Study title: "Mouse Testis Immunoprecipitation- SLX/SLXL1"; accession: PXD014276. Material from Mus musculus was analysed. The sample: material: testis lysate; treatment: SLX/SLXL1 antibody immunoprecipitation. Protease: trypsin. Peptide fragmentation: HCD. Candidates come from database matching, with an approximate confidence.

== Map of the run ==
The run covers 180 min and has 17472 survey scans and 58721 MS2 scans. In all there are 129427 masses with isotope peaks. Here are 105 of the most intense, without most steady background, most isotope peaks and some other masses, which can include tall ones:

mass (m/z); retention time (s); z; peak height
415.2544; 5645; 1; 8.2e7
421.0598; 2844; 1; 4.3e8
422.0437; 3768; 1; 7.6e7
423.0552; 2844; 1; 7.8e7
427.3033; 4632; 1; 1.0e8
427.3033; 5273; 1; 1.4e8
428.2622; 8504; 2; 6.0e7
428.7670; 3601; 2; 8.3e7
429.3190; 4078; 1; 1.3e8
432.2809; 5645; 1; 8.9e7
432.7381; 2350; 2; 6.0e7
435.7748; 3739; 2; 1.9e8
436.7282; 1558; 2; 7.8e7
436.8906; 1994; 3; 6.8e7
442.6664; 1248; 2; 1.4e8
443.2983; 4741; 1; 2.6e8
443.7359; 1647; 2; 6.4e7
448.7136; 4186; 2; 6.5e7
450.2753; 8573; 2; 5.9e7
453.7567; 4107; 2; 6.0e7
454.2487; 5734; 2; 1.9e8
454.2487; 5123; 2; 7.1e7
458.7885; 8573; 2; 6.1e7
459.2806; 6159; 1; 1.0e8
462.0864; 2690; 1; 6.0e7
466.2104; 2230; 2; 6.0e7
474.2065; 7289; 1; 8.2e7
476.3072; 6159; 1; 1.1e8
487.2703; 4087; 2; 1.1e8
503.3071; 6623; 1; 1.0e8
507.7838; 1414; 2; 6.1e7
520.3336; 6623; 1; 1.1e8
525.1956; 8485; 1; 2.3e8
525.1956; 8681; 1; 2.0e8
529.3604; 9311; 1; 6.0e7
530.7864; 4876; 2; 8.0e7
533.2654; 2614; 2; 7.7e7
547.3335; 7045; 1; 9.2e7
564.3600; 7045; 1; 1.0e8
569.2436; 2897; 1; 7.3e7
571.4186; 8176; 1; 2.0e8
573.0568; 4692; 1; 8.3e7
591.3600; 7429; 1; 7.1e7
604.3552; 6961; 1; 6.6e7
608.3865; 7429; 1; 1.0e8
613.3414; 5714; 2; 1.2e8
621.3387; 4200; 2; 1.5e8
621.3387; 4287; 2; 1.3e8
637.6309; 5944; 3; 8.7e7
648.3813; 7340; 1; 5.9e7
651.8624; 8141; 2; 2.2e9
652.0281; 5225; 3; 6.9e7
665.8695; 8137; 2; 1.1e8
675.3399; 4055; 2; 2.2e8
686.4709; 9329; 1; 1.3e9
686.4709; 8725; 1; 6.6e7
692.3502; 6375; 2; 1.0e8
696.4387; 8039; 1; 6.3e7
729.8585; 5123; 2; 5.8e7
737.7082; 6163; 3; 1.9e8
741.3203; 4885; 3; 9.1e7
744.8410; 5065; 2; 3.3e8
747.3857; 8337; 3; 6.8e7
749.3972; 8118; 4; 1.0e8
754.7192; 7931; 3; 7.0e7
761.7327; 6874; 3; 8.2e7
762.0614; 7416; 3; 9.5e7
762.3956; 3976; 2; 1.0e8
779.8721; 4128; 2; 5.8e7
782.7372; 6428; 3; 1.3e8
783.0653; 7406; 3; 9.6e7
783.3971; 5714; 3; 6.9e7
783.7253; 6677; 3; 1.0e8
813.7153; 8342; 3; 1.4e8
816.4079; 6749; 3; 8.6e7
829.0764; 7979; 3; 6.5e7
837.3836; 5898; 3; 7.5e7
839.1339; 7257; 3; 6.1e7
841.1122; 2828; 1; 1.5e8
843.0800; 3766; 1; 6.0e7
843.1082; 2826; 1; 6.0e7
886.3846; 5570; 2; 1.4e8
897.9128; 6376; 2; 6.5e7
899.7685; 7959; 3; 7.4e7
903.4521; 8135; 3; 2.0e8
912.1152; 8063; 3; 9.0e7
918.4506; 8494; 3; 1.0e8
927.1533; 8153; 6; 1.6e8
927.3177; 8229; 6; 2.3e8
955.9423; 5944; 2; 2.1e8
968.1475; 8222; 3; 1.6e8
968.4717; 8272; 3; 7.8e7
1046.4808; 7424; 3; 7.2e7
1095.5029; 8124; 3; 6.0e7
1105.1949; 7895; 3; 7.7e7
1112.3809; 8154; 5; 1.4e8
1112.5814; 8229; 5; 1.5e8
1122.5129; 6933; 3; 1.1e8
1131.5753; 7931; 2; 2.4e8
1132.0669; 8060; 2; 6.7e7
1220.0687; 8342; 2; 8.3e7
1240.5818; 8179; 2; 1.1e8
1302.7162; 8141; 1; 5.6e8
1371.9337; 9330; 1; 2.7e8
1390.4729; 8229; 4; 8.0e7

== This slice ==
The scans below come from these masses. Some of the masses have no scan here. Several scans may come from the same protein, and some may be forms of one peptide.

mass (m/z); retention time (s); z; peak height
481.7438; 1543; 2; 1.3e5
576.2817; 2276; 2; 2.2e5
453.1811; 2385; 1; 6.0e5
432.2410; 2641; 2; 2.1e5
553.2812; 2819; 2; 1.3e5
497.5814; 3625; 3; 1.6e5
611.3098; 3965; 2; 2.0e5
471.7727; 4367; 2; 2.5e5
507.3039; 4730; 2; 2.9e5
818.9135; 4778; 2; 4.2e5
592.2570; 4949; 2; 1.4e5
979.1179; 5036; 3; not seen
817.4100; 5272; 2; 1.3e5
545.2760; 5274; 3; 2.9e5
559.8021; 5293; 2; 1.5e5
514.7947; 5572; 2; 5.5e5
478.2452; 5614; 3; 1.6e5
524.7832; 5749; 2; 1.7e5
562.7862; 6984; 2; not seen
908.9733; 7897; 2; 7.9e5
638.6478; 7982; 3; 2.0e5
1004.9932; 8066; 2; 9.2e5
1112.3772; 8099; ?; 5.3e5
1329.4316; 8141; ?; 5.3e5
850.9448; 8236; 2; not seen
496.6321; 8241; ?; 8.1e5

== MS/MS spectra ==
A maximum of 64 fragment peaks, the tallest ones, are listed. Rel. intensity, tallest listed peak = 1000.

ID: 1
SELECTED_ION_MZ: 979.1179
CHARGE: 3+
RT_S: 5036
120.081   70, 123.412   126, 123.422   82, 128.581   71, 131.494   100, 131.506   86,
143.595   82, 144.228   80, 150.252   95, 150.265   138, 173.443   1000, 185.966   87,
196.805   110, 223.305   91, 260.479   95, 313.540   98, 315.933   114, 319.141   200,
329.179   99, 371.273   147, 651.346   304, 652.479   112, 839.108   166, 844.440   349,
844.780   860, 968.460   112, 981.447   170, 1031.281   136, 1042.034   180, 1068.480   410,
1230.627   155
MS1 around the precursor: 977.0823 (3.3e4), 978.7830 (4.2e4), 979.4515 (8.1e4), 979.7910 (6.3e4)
Leading candidate: none found

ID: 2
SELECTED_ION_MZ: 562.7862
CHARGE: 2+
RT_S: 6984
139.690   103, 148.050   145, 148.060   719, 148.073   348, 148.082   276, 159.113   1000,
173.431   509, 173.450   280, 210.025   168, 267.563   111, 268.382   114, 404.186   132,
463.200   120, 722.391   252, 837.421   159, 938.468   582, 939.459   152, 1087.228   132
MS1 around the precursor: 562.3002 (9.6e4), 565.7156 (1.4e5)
Leading candidate: SVTDFEWLK
Confidence: fairly confident, 90%
Not ruled out: none found
Identified fragments:
mz,ion
159.113,a2
463.200,int. FEW
722.391,y5
837.421,y6
938.468,y7

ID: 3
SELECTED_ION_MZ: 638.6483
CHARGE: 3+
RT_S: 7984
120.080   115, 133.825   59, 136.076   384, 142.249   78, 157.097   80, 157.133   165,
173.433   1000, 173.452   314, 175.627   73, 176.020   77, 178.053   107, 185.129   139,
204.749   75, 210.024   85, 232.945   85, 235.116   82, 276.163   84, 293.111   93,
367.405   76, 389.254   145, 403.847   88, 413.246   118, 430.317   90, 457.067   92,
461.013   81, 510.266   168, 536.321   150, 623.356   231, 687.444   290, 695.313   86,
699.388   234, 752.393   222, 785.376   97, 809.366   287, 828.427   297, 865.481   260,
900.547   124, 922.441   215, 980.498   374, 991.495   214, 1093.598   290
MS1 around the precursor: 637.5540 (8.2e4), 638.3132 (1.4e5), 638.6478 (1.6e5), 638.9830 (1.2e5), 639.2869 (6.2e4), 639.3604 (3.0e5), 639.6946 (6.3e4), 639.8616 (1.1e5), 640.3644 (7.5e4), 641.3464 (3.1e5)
Leading candidate: HPPTFDNLYEYFITR as its M+1 isotope
Confidence: confident, 99%
Not ruled out: none found
Identified fragments:
mz,ion
120.080,imm. F
136.076,imm. Y
235.116,b2
276.163,y2
389.254,y3
536.321,y4
695.313,b6
699.388,y5
809.366,b7
828.427,y6
922.441,b8
991.495,y7

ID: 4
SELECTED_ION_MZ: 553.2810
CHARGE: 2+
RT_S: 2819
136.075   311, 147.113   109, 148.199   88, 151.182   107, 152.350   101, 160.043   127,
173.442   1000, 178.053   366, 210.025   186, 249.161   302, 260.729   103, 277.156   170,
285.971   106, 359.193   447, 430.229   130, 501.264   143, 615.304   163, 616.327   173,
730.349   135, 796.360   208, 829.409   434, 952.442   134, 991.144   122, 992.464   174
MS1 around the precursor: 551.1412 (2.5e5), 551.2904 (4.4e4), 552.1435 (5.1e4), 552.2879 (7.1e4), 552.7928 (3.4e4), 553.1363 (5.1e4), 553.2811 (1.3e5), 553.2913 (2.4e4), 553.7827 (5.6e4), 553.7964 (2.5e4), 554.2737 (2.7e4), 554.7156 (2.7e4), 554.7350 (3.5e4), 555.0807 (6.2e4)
Leading candidate: IYVDNAAPDK
Confidence: confident, 99%
Not ruled out: none found
Identified fragments:
mz,ion
136.075,imm. Y
147.113,y1
249.161,a2
277.156,b2
359.193,y3
430.229,y4
501.264,y5
615.304,y6
730.349,y7
829.409,y8
992.464,y9

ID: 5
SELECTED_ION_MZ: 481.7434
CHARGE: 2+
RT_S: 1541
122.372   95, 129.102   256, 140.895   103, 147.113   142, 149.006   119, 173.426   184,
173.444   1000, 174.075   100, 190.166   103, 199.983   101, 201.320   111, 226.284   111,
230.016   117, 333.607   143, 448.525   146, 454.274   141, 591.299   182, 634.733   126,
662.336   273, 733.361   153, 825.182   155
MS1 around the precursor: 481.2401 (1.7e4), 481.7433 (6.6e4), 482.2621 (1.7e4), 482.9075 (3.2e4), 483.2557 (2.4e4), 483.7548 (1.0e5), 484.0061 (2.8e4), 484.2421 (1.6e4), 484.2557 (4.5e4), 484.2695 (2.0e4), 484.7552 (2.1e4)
Leading candidate: QTAAEVSEK
Confidence: confident, 99%
Not ruled out: none found
Identified fragments:
mz,ion
129.102,y1-H2O
147.113,y1
591.299,y5
662.336,y6
733.361,y7

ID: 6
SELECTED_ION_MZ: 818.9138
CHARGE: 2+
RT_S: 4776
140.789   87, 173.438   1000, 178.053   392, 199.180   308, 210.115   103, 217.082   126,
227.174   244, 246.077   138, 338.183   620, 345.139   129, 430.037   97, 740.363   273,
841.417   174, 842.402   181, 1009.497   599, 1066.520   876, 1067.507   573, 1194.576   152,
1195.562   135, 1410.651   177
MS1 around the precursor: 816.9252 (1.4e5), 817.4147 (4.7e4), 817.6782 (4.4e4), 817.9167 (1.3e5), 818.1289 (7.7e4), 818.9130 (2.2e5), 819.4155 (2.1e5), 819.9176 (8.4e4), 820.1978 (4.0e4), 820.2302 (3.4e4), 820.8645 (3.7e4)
Leading candidate: LLSEQGPATSVTDYR
Confidence: confident, 99%
Not ruled out: none found
Identified fragments:
mz,ion
199.180,a2
217.082,int. SE
227.174,b2
338.183,y2
345.139,int. SEQ
740.363,y6
1009.497,y9
1066.520,y10
1194.576,y11
1410.651,y13

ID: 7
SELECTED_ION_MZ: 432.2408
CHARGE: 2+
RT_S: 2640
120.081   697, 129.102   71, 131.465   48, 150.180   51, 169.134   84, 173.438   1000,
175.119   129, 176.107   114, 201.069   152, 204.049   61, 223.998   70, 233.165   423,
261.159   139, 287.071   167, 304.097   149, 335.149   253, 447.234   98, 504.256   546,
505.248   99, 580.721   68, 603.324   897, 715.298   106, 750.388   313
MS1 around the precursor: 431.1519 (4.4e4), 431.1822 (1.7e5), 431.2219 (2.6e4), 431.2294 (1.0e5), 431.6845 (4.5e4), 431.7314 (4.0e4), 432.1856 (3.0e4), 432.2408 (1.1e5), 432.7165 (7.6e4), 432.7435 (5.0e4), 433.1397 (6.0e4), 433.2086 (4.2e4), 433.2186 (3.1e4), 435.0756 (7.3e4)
Leading candidate: IFVGSQGR
Confidence: confident, 99%
Not ruled out: none found
Identified fragments:
mz,ion
120.081,imm. F
175.119,y1
233.165,a2
261.159,b2
447.234,y4
504.256,y5
603.324,y6
750.388,y7

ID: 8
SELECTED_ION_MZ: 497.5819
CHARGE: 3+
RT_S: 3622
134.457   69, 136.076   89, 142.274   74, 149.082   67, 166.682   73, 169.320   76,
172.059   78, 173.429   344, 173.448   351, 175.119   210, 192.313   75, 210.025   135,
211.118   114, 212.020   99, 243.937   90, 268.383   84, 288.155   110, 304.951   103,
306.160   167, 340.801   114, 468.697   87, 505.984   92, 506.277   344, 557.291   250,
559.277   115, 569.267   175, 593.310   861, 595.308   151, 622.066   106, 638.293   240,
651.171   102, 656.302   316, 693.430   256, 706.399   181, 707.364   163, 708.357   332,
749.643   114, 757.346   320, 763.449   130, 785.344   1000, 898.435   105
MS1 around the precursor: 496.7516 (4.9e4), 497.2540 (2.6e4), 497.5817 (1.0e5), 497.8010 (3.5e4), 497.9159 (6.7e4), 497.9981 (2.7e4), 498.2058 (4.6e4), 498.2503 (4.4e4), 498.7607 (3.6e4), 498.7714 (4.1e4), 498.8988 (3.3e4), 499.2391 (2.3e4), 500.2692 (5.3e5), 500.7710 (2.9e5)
Leading candidate: ARPEDSELSTVMR
Confidence: confident, 99%
Not ruled out: none found
Identified fragments:
mz,ion
175.119,y1
211.118,b2-NH3
288.155,y5-H2O++
306.160,y2
506.277,y4
569.267,b5
593.310,y5
638.293,b6-H2O
656.302,b6
706.399,y6
757.346,a7
785.344,b7
898.435,b8

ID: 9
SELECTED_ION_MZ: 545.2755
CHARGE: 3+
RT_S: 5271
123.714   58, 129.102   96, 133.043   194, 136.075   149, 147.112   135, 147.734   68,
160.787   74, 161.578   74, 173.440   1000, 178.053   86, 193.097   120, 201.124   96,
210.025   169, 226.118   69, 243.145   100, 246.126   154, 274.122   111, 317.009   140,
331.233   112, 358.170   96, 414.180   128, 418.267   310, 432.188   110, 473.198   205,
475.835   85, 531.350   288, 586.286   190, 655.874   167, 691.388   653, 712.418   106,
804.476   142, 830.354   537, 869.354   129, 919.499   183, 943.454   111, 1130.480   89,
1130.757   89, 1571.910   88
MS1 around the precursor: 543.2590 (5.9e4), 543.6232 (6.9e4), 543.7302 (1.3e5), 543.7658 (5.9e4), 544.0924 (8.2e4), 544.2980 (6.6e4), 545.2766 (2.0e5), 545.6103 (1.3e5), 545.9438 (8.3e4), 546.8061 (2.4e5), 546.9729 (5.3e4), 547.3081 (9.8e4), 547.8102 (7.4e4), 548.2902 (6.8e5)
Leading candidate: NKDDIEDIC[Carbamidomethyl]ISAIK
Confidence: confident, 99%
Not ruled out: none found
Identified fragments:
mz,ion
129.102,y1-H2O
133.043,imm. C(cam)
147.112,y1
201.124,y4-NH3++
226.118,b2-NH3
243.145,b2
246.126,int. IC[Carbamidomethyl]-CO
274.122,int. IC[Carbamidomethyl]
331.233,y3
358.170,b3
418.267,y4
473.198,b4
531.350,y5
586.286,b5
691.388,y6
804.476,y7
830.354,b7
919.499,y8
943.454,b8

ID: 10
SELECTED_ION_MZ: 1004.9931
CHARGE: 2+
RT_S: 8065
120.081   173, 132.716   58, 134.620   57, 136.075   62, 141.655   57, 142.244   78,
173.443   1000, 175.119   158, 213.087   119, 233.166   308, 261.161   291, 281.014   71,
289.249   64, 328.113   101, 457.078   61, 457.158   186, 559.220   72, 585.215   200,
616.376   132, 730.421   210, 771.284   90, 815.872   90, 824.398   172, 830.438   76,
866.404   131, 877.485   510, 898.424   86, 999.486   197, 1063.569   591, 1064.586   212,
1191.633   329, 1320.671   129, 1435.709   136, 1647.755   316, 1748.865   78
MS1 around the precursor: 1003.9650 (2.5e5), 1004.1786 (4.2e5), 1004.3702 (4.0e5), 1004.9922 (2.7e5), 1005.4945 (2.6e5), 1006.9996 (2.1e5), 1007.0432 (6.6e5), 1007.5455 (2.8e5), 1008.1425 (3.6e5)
Leading candidate: FITPDDEQWFNSQLIR
Confidence: confident, 99%
Not ruled out: none found
Identified fragments:
mz,ion
120.081,imm. F
175.119,y1
213.087,int. PD
233.166,a2
261.161,b2
328.113,int. PDD
457.158,int. PDDE
585.215,int. PDDEQ
616.376,y5
730.421,y6
815.872,y13-NH3++
824.398,y13++
866.404,y14-NH3++
877.485,y7
1063.569,y8
1191.633,y9
1320.671,y10
1435.709,y11
1647.755,y13

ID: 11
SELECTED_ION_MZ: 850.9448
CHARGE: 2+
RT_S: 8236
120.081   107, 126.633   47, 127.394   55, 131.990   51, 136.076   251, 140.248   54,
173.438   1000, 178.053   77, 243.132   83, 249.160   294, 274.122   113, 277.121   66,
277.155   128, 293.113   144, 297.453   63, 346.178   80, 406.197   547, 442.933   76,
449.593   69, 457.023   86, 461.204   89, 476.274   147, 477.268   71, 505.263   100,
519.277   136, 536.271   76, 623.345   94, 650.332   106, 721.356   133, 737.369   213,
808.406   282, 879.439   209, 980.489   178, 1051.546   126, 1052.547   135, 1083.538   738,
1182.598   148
Leading candidate: IYELVPSFEFLSEK
Confidence: fairly confident, 90%
Not ruled out: none found
Identified fragments:
mz,ion
120.081,imm. F
136.076,imm. Y
243.132,int. EL
249.160,a2
277.155,b2
293.113,int. YE
406.197,b3
461.204,int. PSFE
476.274,y4
505.263,int. YELV
519.277,b4
623.345,y5
721.356,int. PSFEFL
1083.538,y9
1182.598,y10

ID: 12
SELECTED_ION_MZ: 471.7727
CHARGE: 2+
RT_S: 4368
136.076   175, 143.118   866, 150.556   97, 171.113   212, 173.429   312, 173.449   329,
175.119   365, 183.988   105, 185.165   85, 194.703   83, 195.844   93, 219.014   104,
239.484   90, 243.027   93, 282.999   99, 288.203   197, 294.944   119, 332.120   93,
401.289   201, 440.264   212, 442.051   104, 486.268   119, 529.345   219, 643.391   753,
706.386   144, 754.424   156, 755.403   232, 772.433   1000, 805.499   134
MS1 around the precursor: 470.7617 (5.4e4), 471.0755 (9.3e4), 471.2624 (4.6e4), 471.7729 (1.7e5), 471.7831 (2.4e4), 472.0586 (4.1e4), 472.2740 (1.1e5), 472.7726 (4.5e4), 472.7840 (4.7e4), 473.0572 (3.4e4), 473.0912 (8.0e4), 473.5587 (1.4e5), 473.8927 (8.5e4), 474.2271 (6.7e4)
Leading candidate: GLENQLLR
Confidence: confident, 99%
Not ruled out: none found
Identified fragments:
mz,ion
143.118,a2
171.113,b2
175.119,y1
288.203,y2
401.289,y3
529.345,y4
643.391,y5
754.424,y6-H2O
755.403,y6-NH3
772.433,y6

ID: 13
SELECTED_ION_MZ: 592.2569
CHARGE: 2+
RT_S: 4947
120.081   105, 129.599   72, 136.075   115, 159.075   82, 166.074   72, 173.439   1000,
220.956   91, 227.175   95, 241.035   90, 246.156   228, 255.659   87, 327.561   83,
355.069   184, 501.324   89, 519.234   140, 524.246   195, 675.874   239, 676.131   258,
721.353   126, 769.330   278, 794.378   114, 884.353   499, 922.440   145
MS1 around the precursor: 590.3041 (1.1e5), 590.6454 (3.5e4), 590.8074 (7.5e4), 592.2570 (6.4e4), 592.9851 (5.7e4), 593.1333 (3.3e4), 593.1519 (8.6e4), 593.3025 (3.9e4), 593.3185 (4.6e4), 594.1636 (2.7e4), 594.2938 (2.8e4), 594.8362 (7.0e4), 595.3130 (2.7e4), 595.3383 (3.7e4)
Leading candidate: DALDNMYDAR
Confidence: fairly confident, 90%
Not ruled out: none found
Identified fragments:
mz,ion
136.075,imm. Y
159.075,a2
246.156,y2
524.246,y4
769.330,y6
884.353,y7

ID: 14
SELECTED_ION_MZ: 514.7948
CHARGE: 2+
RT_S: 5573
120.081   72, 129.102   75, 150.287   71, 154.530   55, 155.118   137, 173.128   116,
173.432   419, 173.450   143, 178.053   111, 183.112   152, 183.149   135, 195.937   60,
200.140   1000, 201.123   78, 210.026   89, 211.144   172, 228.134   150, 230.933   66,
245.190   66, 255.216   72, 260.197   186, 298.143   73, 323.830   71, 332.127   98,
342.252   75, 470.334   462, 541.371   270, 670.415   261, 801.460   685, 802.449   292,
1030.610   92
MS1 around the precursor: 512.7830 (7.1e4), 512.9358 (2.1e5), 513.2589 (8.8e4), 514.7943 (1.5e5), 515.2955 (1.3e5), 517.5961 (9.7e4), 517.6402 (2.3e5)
Leading candidate: NIMEAPLLK
Confidence: confident, 99%
Not ruled out: none found
Identified fragments:
mz,ion
129.102,y1-H2O
183.149,int. PL-CO
200.140,a2
211.144,int. PL
228.134,b2
260.197,y2
332.127,int. MEA
470.334,y4
541.371,y5
670.415,y6
801.460,y7

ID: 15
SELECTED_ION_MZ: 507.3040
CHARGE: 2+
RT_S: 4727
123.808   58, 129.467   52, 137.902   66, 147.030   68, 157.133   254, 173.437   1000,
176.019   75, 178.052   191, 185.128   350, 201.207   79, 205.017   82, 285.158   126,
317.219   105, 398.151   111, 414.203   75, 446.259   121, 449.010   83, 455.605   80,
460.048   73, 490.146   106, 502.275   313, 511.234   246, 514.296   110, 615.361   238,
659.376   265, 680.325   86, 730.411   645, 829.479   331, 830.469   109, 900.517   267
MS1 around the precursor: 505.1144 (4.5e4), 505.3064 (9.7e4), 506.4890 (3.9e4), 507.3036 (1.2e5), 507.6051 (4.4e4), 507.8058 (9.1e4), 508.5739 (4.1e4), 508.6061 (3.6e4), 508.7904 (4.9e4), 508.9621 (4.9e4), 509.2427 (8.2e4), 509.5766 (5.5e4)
Leading candidate: LAVANVELGK
Confidence: confident, 99%
Not ruled out: none found
Identified fragments:
mz,ion
157.133,a2
185.128,b2
285.158,int. VAN
317.219,y3
446.259,y4
659.376,y6
730.411,y7
829.479,y8
900.517,y9

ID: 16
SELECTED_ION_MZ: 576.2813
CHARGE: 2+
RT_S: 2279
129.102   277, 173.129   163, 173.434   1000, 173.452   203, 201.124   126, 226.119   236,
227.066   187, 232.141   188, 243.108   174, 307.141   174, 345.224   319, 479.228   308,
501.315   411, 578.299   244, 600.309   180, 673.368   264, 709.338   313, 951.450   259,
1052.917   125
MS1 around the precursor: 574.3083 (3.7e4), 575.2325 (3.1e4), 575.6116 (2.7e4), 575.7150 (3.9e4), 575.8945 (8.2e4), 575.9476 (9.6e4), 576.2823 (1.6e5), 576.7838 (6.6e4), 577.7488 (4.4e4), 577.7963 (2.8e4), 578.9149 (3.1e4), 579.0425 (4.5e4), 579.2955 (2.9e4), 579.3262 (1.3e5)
Leading candidate: VTNQMVTAC[Carbamidomethyl]K
Confidence: fairly confident, 90%
Not ruled out: VTNQMISAC[Carbamidomethyl]K [doubtful, 5%]
Identified fragments under the best match:
mz,ion
129.102,y1-H2O
173.129,a2
201.124,b2
307.141,y2
479.228,y4
578.299,y5
709.338,y6
951.450,y8

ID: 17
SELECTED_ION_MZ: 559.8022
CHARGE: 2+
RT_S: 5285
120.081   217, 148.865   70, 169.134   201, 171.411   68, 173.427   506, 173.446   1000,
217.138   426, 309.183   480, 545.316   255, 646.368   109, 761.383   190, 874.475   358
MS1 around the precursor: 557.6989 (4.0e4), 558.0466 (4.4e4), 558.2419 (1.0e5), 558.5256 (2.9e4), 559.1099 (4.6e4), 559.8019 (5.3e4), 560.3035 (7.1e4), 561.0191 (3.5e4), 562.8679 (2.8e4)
Leading candidate: IMLDTPVMAK
Confidence: fairly confident, 90%
Not ruled out: none found
Identified fragments:
mz,ion
217.138,a2
545.316,y5
646.368,y6
761.383,y7
874.475,y8

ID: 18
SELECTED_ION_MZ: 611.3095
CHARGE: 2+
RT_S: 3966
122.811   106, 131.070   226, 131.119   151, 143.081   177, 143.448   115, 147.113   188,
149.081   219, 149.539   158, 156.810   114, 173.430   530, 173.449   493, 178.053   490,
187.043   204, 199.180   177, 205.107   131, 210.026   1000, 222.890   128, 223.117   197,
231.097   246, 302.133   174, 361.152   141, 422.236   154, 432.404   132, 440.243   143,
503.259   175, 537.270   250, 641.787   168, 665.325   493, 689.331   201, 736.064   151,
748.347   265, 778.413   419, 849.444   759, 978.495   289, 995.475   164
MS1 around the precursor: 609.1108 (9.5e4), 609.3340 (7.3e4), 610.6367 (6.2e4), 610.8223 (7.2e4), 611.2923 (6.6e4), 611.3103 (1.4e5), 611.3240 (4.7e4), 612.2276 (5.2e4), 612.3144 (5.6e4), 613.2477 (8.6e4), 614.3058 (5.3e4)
Leading candidate: AATEALQDFQK
Confidence: confident, 99%
Not ruled out: none found
Identified fragments:
mz,ion
143.081,b2
147.113,y1
302.133,int. ATE
422.236,y3
537.270,y4
665.325,y5
778.413,y6
849.444,y7
978.495,y8

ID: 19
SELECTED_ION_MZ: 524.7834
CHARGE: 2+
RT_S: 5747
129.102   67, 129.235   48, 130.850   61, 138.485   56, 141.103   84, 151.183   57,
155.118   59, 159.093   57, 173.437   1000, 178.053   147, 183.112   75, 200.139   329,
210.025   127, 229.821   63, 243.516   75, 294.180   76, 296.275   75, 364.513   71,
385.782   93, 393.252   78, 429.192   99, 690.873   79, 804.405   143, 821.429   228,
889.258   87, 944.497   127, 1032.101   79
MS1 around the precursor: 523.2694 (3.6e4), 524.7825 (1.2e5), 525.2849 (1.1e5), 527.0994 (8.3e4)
Leading candidate: NIQNWVFK
Confidence: fairly confident, 90%
Not ruled out: none found
Identified fragments:
mz,ion
129.102,y1-H2O
159.093,imm. W
200.139,a2
294.180,y2
393.252,y3
429.192,int. QNW
804.405,y6-NH3
821.429,y6

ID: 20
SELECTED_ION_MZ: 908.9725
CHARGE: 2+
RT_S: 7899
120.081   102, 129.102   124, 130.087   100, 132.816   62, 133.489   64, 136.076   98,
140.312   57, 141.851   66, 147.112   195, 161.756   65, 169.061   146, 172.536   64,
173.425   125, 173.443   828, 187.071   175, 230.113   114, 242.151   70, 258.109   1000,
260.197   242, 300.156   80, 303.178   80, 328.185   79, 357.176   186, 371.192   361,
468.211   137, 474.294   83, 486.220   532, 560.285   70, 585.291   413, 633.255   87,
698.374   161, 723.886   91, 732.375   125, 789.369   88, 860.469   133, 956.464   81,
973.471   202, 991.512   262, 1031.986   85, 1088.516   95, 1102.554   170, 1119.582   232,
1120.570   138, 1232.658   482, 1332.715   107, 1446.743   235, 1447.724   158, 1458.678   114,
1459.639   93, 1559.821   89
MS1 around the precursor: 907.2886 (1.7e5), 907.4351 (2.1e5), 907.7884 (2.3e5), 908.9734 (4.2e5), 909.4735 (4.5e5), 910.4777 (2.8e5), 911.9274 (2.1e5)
Leading candidate: [Acetyl]-SGALDVLQMKEEDVLK
Confidence: confident, 99%
Not ruled out: none found
Identified fragments:
mz,ion
129.102,y1-H2O
130.087,y1-NH3
147.112,y1
169.061,b2-H2O
187.071,b2
230.113,a3
242.151,int. LQ
258.109,b3
260.197,y2
300.156,int. ALD
328.185,int. LDV
357.176,int. GALD
371.192,b4
468.211,b5-H2O
474.294,y4
486.220,b5
560.285,y9++
585.291,b6
698.374,b7
723.886,y12++
732.375,y6
860.469,y7
991.512,y8
1102.554,y9-NH3
1119.582,y9
1232.658,y10
1446.743,y12
1458.678,b13
1559.821,y13

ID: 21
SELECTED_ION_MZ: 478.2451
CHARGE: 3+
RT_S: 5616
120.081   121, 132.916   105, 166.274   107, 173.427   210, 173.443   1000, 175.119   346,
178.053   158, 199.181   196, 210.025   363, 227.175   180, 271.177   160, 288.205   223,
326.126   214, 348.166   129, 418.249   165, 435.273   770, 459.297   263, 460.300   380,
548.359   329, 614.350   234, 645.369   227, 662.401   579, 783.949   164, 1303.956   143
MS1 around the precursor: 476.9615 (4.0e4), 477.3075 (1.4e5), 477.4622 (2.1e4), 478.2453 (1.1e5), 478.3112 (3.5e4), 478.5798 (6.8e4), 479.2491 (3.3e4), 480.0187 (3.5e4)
Leading candidate: MGHLNSMNIFLR
Confidence: confident, 99%
Not ruled out: none found
Identified fragments:
mz,ion
120.081,imm. F
175.119,y1
271.177,y2-NH3
288.205,y2
326.126,b3
418.249,y3-NH3
435.273,y3
548.359,y4
645.369,y5-NH3
662.401,y5

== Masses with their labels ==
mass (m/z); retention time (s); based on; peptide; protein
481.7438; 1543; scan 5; QTAAEVSEK; Dnah8
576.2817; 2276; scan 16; VTNQMVTAC[Carbamidomethyl]K; Dnah8
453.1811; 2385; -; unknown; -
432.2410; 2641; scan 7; IFVGSQGR; Dnah8
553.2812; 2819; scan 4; IYVDNAAPDK; Dnah8
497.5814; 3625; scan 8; ARPEDSELSTVMR; Dnah8
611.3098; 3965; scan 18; AATEALQDFQK; Dnah8
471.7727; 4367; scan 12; GLENQLLR; Dnah8
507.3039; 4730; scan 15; LAVANVELGK; Dnah8
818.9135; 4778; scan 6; LLSEQGPATSVTDYR; Dnah8
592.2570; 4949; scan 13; DALDNMYDAR; Dnah8
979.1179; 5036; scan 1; unknown; -
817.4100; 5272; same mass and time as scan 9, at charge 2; NKDDIEDIC[Carbamidomethyl]ISAIK; Dnah8
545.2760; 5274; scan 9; NKDDIEDIC[Carbamidomethyl]ISAIK; Dnah8
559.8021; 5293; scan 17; IMLDTPVMAK; Dnah8
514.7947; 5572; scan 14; NIMEAPLLK; Dnah8 (or a close relative)
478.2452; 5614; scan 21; MGHLNSMNIFLR; Dnah8
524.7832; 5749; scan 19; NIQNWVFK; Dnah8
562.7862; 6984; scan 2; SVTDFEWLK; Dnah8
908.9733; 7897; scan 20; [Acetyl]-SGALDVLQMKEEDVLK; Rpsa
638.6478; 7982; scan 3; HPPTFDNLYEYFITR as its M+1 isotope; Dnah8
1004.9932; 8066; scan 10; FITPDDEQWFNSQLIR; Dnah8
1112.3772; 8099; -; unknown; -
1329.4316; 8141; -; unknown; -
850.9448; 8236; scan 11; IYELVPSFEFLSEK; Dnah8
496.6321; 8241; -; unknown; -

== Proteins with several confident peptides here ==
- Scans 2, 3, 4, 5, 6, 7, 8, 9, 10, 11, 12, 13, 14, 15, 16, 17, 18, 19 and 21: 19 peptides of Dynein axonemal heavy chain 8 (Dnah8, Q91XQ0). These scans cover residues 75-89, 247-256, 532-541, 1108-1115, 1240-1250, 1625-1647, 1714-1721, 1880-1889, 2017-2025, 2278-2290, 2941-2956, 3001-3014, 3168-3182, 3542-3551, 3828-3835, 3896-3904, 4489-4500 and 4536-4545 of its 4731 residues. 1 of the peptides could also come from a close relative.